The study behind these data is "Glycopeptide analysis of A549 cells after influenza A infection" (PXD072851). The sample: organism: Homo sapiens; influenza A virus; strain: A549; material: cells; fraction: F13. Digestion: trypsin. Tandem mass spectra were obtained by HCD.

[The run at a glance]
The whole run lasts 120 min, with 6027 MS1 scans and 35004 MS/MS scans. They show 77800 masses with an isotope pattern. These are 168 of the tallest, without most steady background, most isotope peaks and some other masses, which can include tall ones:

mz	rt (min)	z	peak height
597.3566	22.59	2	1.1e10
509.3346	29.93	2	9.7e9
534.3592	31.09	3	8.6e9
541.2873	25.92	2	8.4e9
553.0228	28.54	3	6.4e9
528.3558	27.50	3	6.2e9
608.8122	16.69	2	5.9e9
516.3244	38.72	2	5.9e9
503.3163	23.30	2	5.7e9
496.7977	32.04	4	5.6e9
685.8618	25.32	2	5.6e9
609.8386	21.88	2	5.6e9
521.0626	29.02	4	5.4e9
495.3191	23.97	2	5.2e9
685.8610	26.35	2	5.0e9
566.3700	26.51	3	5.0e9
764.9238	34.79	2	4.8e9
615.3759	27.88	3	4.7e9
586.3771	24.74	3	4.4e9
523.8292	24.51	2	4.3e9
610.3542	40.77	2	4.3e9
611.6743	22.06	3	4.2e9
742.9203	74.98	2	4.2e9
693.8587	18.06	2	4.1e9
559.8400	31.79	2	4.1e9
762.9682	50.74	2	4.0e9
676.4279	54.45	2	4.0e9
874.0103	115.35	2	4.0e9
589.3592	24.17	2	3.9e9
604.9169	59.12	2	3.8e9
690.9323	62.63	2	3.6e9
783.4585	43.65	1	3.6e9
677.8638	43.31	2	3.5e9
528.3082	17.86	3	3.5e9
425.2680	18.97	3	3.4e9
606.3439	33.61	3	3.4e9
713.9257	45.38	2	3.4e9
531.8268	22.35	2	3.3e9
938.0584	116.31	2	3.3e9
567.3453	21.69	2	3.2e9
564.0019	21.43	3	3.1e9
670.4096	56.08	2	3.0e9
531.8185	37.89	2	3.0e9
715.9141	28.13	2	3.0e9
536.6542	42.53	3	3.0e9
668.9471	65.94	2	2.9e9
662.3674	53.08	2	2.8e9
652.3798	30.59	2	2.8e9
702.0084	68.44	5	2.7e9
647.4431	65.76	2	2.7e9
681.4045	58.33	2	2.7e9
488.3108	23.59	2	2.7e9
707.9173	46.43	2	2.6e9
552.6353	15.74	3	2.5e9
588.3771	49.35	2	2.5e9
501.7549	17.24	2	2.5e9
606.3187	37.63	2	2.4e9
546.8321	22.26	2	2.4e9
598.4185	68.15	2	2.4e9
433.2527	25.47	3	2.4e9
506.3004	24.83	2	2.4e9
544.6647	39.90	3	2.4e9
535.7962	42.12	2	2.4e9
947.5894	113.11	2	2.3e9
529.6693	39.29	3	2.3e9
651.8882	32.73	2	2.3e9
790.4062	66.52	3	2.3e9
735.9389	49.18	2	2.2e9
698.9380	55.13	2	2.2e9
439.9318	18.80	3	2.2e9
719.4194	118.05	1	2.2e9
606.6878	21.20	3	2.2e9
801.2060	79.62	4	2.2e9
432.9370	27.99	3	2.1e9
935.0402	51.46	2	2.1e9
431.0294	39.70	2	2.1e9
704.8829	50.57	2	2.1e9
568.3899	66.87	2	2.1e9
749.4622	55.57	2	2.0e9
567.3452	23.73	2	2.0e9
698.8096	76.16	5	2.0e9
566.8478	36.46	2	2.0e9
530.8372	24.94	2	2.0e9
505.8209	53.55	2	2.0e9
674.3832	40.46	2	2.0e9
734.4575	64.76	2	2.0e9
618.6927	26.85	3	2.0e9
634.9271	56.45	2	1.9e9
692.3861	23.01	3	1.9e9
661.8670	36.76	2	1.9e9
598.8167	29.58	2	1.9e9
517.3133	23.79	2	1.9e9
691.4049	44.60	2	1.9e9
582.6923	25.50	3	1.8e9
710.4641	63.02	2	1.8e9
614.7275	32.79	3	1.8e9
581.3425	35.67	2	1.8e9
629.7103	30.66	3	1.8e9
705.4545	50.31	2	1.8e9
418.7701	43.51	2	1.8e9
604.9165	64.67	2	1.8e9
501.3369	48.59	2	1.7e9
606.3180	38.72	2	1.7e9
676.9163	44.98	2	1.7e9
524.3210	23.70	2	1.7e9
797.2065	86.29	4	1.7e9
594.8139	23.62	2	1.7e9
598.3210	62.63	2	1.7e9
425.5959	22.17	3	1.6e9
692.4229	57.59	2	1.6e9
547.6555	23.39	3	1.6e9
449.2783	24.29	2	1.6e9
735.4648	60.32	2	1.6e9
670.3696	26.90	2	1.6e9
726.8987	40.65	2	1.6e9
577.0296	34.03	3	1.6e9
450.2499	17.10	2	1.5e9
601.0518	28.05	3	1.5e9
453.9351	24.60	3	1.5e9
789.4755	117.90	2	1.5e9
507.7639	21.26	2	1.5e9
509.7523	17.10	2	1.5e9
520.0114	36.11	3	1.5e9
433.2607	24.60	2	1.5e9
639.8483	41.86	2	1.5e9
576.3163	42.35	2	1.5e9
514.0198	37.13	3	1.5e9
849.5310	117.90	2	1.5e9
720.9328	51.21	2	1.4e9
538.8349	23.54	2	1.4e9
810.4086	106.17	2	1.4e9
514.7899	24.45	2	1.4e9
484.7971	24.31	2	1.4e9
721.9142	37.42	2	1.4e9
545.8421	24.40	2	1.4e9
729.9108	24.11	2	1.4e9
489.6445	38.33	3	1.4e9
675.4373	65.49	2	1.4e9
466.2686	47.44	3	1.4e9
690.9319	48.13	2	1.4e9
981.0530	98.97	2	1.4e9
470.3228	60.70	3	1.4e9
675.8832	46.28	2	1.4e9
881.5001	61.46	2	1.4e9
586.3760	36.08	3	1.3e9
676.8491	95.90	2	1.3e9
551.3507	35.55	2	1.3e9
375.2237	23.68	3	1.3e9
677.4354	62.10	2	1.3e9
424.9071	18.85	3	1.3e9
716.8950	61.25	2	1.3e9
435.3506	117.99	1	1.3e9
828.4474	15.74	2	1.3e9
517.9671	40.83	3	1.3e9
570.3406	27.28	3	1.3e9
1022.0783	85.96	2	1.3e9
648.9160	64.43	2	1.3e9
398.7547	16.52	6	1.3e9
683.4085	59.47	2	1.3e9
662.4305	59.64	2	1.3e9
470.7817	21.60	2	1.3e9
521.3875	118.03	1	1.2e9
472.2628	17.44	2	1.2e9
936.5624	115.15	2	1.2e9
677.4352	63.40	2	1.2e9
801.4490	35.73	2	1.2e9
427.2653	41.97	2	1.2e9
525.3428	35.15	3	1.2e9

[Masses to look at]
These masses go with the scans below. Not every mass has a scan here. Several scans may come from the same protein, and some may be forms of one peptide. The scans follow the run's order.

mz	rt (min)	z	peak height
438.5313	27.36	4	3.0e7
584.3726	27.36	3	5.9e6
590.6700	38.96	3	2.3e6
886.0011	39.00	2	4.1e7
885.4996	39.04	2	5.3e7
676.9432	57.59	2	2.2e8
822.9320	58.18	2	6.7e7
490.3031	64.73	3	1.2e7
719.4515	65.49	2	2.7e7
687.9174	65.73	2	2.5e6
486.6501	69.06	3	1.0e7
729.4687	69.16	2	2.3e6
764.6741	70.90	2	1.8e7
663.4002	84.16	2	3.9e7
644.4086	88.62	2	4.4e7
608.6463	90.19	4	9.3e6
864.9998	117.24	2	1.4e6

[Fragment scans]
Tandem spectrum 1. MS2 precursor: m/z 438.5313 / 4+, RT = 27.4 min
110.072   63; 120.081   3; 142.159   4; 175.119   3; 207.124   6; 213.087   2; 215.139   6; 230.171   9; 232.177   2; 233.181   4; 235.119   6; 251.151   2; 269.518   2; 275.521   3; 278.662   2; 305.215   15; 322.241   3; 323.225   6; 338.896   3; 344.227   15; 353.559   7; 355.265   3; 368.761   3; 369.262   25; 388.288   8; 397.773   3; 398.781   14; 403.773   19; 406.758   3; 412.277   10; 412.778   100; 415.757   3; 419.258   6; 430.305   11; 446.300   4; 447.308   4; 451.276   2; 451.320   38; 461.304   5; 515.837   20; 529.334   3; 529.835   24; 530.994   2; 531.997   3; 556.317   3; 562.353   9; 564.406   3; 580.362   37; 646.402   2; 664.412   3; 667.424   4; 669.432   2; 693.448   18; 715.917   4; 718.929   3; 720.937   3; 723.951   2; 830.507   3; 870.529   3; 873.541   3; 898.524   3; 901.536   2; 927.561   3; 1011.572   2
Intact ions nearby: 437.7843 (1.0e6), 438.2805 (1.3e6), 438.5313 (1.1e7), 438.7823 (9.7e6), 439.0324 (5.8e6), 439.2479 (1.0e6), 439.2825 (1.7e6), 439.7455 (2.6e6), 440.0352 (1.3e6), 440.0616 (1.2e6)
Peptide: [+304.2071]-K[+304.2071]SPHLEK[+304.2071]
Confidence: 99%
Peak labels:
110.072	immonium H
207.124	internal PH-28
235.119	internal PH
251.151	internal HL
305.215	tag ion
353.559	b4^3
369.262	b1^2
403.773	b2-18^2
412.778	b2^2
415.757	y4^2
451.320	y1
461.304	b3^2
529.835	b4^2
562.353	y2-18
580.362	y2
693.448	y3
830.507	y4
927.561	y5

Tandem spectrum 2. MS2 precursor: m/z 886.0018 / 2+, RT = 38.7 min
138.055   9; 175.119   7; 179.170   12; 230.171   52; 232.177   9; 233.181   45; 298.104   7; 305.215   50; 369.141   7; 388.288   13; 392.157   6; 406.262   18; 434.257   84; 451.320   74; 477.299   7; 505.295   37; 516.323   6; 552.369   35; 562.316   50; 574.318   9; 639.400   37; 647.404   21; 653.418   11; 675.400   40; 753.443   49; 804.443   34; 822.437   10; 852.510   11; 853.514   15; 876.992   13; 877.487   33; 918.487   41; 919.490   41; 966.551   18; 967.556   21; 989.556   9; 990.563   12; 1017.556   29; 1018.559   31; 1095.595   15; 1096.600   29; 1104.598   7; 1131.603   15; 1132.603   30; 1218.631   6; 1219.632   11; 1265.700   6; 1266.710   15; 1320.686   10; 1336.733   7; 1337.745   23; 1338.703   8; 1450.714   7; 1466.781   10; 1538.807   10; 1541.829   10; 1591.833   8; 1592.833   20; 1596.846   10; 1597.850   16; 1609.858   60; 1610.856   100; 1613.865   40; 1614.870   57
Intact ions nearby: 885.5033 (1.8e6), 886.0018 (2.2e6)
Peptide: [+304.2071]-EAGIENVNSTK[+304.2071] selected as M+1
Confidence: 99%
Peak labels:
305.215	tag ion
406.262	a1
434.257	b1
451.320	y1
477.299	a2
505.295	b2
552.369	y2
562.316	b3
639.400	y3
647.404	a4
675.400	b4
753.443	y4
804.443	b5
852.510	y5
853.514	y5 M+1
876.992	prec-17^2
877.487	prec-17^2 M+1
918.487	b6
919.490	b6 M+1
966.551	y6
967.556	y6 M+1
989.556	a7
990.563	a7 M+1
1017.556	b7
1018.559	b7 M+1
1095.595	y7
1096.600	y7 M+1
1131.603	b8
1132.603	b8 M+1
1218.631	b9
1219.632	b9 M+1
1265.700	y9
1266.710	y9 M+1
1336.733	y10
1337.745	y10 M+1

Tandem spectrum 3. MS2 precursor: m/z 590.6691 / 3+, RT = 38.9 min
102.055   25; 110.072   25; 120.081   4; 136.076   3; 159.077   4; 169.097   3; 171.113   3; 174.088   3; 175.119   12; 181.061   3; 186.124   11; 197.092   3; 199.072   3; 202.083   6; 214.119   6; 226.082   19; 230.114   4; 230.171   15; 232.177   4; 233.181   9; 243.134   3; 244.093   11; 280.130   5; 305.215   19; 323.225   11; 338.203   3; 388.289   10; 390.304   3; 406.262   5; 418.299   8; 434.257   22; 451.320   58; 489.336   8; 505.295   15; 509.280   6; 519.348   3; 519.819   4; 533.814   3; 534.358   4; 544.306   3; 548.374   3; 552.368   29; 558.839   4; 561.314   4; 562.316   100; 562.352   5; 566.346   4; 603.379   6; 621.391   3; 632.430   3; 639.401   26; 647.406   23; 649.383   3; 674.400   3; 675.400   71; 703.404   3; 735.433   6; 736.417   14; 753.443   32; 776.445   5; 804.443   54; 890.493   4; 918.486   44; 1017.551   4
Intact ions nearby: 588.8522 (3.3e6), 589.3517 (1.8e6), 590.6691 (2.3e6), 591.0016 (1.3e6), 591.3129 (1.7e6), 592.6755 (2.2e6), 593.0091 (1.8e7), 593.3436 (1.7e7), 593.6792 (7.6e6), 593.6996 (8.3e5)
Peptide: [+304.2071]-EAGIENVNSTK[+304.2071]
Confidence: 99%
Peak labels:
102.055	immonium E
171.113	internal GI
174.088	internal NS-28
186.124	internal NV-28
202.083	internal NS
214.119	internal NV
226.082	internal EN-18
243.134	internal IE
244.093	internal EN
305.215	tag ion
406.262	a1
434.257	b1
451.320	y1
505.295	b2
534.358	y2-18
544.306	b3-18
552.368	y2
562.316	b3
621.391	y3-18
639.401	y3
647.406	a4
675.400	b4
735.433	y4-18
736.417	y4-17
753.443	y4
776.445	a5
804.443	b5
890.493	a6
918.486	b6
1017.551	b7

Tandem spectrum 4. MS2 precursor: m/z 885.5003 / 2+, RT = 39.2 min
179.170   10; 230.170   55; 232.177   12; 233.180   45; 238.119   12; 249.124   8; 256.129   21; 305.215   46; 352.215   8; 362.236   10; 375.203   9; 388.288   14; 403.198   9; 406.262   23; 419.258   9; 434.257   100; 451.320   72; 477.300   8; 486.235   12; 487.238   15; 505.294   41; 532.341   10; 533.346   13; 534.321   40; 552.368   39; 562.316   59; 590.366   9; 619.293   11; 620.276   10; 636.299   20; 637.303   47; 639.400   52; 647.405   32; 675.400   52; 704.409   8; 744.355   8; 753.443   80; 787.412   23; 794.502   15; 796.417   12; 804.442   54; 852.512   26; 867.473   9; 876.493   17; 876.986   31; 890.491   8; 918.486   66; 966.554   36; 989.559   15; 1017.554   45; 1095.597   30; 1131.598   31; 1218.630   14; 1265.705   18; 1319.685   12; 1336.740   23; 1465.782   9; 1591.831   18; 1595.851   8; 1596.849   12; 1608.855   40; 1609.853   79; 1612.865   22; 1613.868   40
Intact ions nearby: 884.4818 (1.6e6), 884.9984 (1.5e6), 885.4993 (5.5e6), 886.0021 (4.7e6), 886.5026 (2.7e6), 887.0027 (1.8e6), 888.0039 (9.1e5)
The same neutral mass as scan 3, in a different charge state and at about the same time. The peaks in common include scan 3's b4, b5, b6, b7, y1, y2, y3 and y4.
Peptide: [+304.2071]-EAGIENVNSTK[+304.2071]
Confidence: 99%
Peak labels:
305.215	tag ion
406.262	a1
434.257	b1
451.320	y1
477.300	a2
505.294	b2
534.321	a3
552.368	y2
562.316	b3
639.400	y3
647.405	a4
675.400	b4
753.443	y4
804.442	b5
852.512	y5
876.493	prec-18^2
876.986	prec-17^2
890.491	a6
918.486	b6
966.554	y6
989.559	a7
1017.554	b7
1095.597	y7
1131.598	b8
1218.630	b9
1265.705	y9
1319.685	b10
1336.740	y10

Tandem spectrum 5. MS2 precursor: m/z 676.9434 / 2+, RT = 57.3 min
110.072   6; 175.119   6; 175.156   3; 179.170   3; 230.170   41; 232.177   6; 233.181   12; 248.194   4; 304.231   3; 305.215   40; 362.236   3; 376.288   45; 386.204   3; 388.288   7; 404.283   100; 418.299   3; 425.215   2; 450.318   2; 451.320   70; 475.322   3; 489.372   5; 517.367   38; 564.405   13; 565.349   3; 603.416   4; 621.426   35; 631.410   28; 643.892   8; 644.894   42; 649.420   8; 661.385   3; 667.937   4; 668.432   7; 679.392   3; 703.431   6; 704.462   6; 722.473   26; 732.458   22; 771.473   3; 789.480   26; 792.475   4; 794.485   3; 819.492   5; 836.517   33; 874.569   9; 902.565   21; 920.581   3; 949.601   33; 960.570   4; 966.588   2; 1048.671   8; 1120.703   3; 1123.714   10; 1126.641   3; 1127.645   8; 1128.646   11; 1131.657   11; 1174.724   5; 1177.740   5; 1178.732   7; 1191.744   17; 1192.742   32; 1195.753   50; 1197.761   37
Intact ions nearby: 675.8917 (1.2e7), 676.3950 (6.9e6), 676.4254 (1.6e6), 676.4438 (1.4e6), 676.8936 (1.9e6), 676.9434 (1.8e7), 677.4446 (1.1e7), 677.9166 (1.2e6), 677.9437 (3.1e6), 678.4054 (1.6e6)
Peptide: [+304.2071]-VINTGIK[+304.2071]
Confidence: 99%
Peak labels:
305.215	tag ion
376.288	a1
386.204	internal INTG
404.283	b1
451.320	y1
489.372	a2
517.367	b2
564.405	y2
603.416	a3
621.426	y3
631.410	b3
667.937	prec-18^2
668.432	prec-17^2
704.462	y4-18
722.473	y4
732.458	b4
771.473	b5-18
789.480	b5
819.492	y5-17
836.517	y5
874.569	a6
902.565	b6
949.601	y6

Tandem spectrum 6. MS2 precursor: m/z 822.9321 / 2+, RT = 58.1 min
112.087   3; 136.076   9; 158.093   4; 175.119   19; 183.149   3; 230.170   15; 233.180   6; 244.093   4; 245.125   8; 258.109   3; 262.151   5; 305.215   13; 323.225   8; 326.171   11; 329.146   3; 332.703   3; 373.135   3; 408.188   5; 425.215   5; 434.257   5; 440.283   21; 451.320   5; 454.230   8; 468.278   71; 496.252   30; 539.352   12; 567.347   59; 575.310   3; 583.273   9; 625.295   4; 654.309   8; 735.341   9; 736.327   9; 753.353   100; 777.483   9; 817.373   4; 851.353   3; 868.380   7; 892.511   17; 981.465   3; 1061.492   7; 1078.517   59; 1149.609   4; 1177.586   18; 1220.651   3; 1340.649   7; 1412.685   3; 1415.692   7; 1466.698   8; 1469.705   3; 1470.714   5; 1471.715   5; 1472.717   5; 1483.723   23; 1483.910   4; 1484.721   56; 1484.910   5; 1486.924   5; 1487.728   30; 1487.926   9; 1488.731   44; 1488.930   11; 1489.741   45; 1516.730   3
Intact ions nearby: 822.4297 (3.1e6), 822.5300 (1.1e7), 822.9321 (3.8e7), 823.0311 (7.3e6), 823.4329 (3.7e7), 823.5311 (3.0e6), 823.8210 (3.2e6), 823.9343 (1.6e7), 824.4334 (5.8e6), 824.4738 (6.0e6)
Peptide: [+304.2071]-YVPLDQEAYSR
Confidence: 99%
Peak labels:
112.087	immonium R-17
136.076	immonium Y
158.093	y1-17
175.119	y1
244.093	internal DQ
245.125	y2-17
258.109	internal QE
262.151	y2
305.215	tag ion
326.171	internal PLD
329.146	internal QEA
373.135	internal DQE
408.188	y3-17
425.215	y3
440.283	a1
454.230	internal PLDQ
468.278	b1
496.252	y4
539.352	a2
567.347	b2
583.273	internal PLDQE
625.295	y5
654.309	internal PLDQEA
735.341	y6-18
736.327	y6-17
753.353	y6
777.483	b4
851.353	y7-17
868.380	y7
892.511	b5
981.465	y8
1061.492	y9-17
1078.517	y9
1149.609	b7
1177.586	y10
1220.651	b8

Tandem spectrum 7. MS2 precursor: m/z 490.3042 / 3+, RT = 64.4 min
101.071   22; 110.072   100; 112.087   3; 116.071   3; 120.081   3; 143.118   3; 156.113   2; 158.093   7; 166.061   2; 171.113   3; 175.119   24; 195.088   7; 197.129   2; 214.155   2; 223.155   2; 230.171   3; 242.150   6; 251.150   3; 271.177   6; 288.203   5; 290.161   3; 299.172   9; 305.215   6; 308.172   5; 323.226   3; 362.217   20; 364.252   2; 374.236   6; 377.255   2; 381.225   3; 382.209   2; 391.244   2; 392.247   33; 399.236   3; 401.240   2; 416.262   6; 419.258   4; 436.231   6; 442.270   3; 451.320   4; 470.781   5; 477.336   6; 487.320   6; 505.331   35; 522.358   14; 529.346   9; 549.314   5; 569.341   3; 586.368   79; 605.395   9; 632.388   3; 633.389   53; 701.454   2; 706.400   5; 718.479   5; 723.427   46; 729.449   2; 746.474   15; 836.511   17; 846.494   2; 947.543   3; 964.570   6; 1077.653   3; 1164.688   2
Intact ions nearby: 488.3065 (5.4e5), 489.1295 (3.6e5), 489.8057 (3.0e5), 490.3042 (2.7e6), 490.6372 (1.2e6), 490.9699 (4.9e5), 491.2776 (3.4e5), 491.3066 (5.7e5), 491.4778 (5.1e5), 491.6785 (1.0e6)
Peptide: [+304.2071]-SLQLHGLQLR
Confidence: 99%
Peak labels:
101.071	immonium Q
110.072	immonium H
112.087	immonium R-17
143.118	internal GL-28
158.093	y1-17
171.113	internal GL
175.119	y1
195.088	internal HG
214.155	internal LQ-28
223.155	internal LH-28
242.150	internal LQ
251.150	internal LH
271.177	y2-17
288.203	y2
299.172	internal GLQ
305.215	tag ion
308.172	internal LHG
362.217	y6^2
364.252	a1
392.247	b1
399.236	y3-17
416.262	y3
436.231	internal QLHG
442.270	b5^2
470.781	b6^2
477.336	a2
487.320	b2-18
505.331	b2
529.346	y4
569.341	y5-17
586.368	y5
605.395	a3
633.389	b3
706.400	y6-17
718.479	a4
723.427	y6
729.449	b4-17
746.474	b4
836.511	y7
947.543	y8-17
964.570	y8
1077.653	y9

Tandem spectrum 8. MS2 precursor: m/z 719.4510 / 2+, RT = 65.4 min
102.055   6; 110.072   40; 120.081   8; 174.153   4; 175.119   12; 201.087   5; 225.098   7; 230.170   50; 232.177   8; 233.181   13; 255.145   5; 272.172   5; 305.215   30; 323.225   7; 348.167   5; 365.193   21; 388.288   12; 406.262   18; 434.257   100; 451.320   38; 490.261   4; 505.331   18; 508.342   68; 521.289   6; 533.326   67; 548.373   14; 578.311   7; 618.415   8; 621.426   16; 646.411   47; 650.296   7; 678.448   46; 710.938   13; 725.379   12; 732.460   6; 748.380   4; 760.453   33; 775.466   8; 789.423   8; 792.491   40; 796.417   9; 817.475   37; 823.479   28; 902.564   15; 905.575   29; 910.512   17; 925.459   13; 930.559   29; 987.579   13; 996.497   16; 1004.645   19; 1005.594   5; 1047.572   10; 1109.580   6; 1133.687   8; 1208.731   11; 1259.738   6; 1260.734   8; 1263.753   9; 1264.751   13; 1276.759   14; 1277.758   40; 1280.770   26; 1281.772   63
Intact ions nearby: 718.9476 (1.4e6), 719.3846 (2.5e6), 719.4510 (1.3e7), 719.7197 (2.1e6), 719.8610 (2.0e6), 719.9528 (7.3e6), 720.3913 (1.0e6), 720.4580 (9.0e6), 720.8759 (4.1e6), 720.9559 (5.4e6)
Peptide: [+304.2071]-EVLNGLGK[+304.2071]
Confidence: 99%
Peak labels:
102.055	immonium E
305.215	tag ion
406.262	a1
434.257	b1
451.320	y1
505.331	a2
508.342	y2
533.326	b2
618.415	a3
621.426	y3
646.411	b3
678.448	y4
710.938	prec-17^2
732.460	a4
760.453	b4
775.466	y5-17
792.491	y5
817.475	b5
902.564	a6
905.575	y6
930.559	b6
987.579	b7
1004.645	y7

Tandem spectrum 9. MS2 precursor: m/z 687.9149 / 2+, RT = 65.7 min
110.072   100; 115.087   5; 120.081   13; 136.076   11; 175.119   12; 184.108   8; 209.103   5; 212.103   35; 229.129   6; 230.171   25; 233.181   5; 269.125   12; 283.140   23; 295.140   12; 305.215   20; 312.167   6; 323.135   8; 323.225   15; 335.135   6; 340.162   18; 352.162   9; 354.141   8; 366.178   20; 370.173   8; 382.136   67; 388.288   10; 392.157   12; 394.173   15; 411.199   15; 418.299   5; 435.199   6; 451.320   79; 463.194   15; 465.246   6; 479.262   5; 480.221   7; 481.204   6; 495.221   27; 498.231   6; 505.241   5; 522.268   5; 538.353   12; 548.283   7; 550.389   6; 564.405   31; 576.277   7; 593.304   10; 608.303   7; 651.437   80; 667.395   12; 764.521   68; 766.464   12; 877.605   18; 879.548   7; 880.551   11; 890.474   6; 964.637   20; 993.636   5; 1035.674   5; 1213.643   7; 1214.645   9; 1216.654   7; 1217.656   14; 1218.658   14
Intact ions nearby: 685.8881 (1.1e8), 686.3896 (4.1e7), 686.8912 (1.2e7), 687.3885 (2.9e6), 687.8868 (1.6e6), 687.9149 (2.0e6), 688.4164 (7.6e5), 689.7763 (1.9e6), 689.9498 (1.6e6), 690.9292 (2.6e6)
Peptide: AGPNASIISLK[+304.2071]
Confidence: 90%
Peak labels:
269.125	internal GPN
283.140	internal PNA
305.215	tag ion
312.167	a4
323.135	b4-17
340.162	b4
370.173	internal PNAS
394.173	b5-17
411.199	b5
451.320	y1
480.221	b6-18
481.204	b6-17
498.231	b6
564.405	y2
593.304	b7-18
651.437	y3
764.521	y4
877.605	y5
964.637	y6
1035.674	y7

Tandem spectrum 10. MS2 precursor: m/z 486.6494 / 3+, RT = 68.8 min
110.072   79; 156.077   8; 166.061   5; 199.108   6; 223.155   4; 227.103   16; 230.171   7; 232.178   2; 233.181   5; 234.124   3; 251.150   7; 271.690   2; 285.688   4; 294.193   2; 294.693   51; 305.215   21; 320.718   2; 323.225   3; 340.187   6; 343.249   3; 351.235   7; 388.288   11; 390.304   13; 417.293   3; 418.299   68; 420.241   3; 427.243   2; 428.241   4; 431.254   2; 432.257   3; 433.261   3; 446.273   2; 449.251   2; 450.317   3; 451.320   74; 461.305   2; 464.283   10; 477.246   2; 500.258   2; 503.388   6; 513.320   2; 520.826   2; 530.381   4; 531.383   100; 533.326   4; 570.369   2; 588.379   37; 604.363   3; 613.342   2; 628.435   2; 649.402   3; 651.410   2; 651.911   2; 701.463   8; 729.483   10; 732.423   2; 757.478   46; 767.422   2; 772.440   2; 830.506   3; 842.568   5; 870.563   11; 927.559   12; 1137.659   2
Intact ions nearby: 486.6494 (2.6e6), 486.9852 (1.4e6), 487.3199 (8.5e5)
Peptide: [+304.2071]-LLPELHK[+304.2071]
Confidence: 99%
Peak labels:
110.072	immonium H
199.108	internal PE-28
223.155	internal LH-28
227.103	internal PE
251.150	internal LH
294.693	y2^2
305.215	tag ion
340.187	internal LPE
351.235	y3^2
390.304	a1
418.299	b1
451.320	y1
464.283	y5^2
477.246	internal PELH
503.388	a2
520.826	y6^2
531.383	b2
570.369	y2-18
588.379	y2
628.435	b3
701.463	y3
729.483	a4
757.478	b4
830.506	y4
842.568	a5
870.563	b5
927.559	y5

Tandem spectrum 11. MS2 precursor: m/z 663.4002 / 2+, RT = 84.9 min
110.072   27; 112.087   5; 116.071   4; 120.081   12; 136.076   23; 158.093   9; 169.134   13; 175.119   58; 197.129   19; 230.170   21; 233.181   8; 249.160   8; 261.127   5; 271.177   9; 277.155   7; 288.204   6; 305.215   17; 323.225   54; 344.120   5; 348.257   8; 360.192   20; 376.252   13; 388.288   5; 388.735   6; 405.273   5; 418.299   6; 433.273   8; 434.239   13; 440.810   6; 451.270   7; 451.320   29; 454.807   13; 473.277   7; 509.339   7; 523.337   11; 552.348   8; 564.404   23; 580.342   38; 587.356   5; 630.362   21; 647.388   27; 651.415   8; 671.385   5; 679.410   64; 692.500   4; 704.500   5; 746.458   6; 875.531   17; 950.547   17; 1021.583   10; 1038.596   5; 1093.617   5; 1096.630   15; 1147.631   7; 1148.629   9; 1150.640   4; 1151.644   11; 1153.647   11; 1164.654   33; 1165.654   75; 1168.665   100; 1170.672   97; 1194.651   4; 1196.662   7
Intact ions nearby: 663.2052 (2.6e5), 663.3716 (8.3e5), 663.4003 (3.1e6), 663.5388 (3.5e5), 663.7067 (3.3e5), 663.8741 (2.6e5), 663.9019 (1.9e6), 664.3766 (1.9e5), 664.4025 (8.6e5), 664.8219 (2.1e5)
Peptide: [+304.2071]-AGFVPVYLR
Confidence: 99%
Peak labels:
112.087	immonium R-17
120.081	immonium F
136.076	immonium Y
158.093	y1-17
175.119	y1
271.177	y2-17
288.204	y2
305.215	tag ion
348.257	a1
360.192	internal PVY
376.252	b1
433.273	b2
434.239	y3-17
451.270	y3
473.277	internal PVYL
552.348	a3
580.342	b3
630.362	y5-17
647.388	y5
651.415	a4
679.410	b4
746.458	y6
875.531	b6
950.547	y8
1038.596	b7

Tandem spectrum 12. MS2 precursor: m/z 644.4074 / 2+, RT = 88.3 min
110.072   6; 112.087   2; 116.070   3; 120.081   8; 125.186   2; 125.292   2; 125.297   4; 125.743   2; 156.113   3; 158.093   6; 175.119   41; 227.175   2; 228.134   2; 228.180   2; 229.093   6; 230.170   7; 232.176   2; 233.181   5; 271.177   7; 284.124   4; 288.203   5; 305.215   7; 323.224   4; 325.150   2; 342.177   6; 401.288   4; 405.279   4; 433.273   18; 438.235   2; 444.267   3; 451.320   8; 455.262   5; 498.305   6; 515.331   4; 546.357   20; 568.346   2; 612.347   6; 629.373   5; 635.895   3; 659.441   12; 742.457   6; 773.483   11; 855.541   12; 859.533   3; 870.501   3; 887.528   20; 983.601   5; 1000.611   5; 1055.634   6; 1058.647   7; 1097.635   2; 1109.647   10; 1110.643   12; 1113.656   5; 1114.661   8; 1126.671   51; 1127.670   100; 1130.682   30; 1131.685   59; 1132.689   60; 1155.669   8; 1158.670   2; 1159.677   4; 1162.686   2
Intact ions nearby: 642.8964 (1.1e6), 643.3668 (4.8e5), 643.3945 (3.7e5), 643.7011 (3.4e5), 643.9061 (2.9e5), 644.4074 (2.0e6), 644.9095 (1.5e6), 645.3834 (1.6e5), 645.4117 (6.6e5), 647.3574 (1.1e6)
Peptide: [+304.2071]-QLLNNILR
Confidence: 99%
Peak labels:
112.087	immonium R-17
158.093	y1-17
175.119	y1
271.177	y2-17
288.203	y2
305.215	tag ion
342.177	internal LNN
401.288	y3
405.279	a1
433.273	b1
455.262	internal LLNN
498.305	y4-17
515.331	y4
546.357	b2
612.347	y5-17
629.373	y5
635.895	prec-17^2
659.441	b3
742.457	y6
773.483	b4
855.541	y7
859.533	a5
870.501	b5-17
887.528	b5
1000.611	b6

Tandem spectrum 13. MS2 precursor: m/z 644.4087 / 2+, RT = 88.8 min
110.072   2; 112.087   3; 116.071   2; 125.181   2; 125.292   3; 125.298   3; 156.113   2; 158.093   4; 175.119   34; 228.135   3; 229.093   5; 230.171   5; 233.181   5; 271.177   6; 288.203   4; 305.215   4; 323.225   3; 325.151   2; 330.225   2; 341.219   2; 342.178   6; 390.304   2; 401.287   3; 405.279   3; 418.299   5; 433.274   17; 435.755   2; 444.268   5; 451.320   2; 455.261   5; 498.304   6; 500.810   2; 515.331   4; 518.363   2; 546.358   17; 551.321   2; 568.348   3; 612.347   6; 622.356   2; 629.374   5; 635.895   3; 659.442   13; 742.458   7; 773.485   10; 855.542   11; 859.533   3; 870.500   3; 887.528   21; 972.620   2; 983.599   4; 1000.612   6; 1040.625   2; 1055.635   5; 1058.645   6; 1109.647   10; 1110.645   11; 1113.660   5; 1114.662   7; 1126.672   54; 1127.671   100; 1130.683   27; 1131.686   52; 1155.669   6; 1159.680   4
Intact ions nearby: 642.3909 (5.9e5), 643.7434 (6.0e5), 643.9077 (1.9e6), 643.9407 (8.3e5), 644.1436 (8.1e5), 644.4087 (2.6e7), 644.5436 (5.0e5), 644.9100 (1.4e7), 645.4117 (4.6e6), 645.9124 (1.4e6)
Same precursor as scan 12. Shared peaks include that scan's b6, y1, y2, y3, y4, y5, y6 and y7.
Peptide: [+304.2071]-QLLNNILR
Confidence: 99%
Peak labels:
112.087	immonium R-17
158.093	y1-17
175.119	y1
271.177	y2-17
288.203	y2
305.215	tag ion
341.219	internal LLN
342.178	internal LNN
401.287	y3
405.279	a1
433.274	b1
455.261	internal LLNN
498.304	y4-17
515.331	y4
518.363	a2
546.358	b2
612.347	y5-17
629.374	y5
635.895	prec-17^2
659.442	b3
742.458	y6
773.485	b4
855.542	y7
859.533	a5
870.500	b5-17
887.528	b5
972.620	a6
1000.612	b6

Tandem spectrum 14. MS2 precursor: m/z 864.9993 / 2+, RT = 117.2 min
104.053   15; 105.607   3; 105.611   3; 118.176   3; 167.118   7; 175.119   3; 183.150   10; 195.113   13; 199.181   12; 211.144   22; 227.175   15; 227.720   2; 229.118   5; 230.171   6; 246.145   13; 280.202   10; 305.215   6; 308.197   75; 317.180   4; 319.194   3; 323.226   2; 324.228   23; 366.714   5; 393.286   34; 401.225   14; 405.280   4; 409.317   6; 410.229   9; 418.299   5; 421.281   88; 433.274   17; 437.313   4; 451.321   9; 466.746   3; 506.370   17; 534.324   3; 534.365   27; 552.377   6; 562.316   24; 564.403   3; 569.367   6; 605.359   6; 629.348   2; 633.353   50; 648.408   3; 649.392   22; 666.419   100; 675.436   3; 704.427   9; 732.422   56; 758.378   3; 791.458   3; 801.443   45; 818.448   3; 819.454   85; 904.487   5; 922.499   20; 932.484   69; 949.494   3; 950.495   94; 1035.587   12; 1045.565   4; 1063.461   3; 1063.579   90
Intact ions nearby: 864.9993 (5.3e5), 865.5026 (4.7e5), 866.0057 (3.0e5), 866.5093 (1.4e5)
Peptide: [+304.2071]-QEAVSMIPPLLLN
Confidence: 99%
Peak labels:
104.053	immonium M
167.118	internal PP-28
183.150	internal IP-28
195.113	internal PP
199.181	internal LL-28
211.144	internal IP
227.175	internal LL
229.118	y2-17
246.145	y2
305.215	tag ion
308.197	internal IPP
324.228	internal PLL
405.280	a1
421.281	internal IPPL
433.274	b1
437.313	internal PLLL
534.324	a2
534.365	internal PPLLL
562.316	b2
569.367	y5
605.359	a3
633.353	b3
649.392	y6-17
666.419	y6
704.427	a4
732.422	b4
791.458	a5
801.443	b5-18
819.454	b5
922.499	a6
932.484	b6-18
950.495	b6
1035.587	a7
1045.565	b7-18
1063.579	b7

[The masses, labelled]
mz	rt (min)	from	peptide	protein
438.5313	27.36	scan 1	[+304.2071]-K[+304.2071]SPHLEK[+304.2071]	NSUN2
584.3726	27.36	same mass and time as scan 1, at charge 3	[+304.2071]-K[+304.2071]SPHLEK[+304.2071]	NSUN2
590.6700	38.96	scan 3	[+304.2071]-EAGIENVNSTK[+304.2071]	ABCC2
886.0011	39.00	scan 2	[+304.2071]-EAGIENVNSTK[+304.2071] selected as M+1	ABCC2
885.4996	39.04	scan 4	[+304.2071]-EAGIENVNSTK[+304.2071]	ABCC2
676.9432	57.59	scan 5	[+304.2071]-VINTGIK[+304.2071]	NSUN2
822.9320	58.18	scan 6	[+304.2071]-YVPLDQEAYSR	SLC27A4
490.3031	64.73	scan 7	[+304.2071]-SLQLHGLQLR	NSUN2
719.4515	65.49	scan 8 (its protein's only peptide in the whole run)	[+304.2071]-EVLNGLGK[+304.2071]	MAOA (rests on one peptide)
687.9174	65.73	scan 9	AGPNASIISLK[+304.2071]	NAT10
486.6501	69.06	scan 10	[+304.2071]-LLPELHK[+304.2071]	SLC27A4
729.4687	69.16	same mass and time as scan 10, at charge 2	[+304.2071]-LLPELHK[+304.2071]	SLC27A4
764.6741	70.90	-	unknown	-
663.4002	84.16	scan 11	[+304.2071]-AGFVPVYLR	NAT10
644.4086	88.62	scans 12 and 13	[+304.2071]-QLLNNILR	ABCC2
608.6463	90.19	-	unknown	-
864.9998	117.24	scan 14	[+304.2071]-QEAVSMIPPLLLN	NSUN2

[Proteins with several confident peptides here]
- Scans 1, 5, 7 and 14: 4 peptides of RNA cytosine C(5)-methyltransferase NSUN2 (NSUN2, Q08J23). These scans cover residues 138-144, 161-173, 292-301 and 580-586 of its 767 residues.
- Scans 2, 3, 4, 12 and 13: 2 peptides of ATP-binding cassette sub-family C member 2 (ABCC2, Q92887). These scans cover residues 1059-1066 and 1534-1544 of its 1545 residues.
- Scans 6 and 10: 2 peptides of Long-chain fatty acid transport protein 4 (SLC27A4, Q6P1M0). These scans cover residues 584-590 and 625-635 of its 643 residues.
- Scans 9 and 11: 2 peptides of RNA cytidine acetyltransferase (NAT10, Q9H0A0). These scans cover residues 726-734 and 979-989 of its 1025 residues.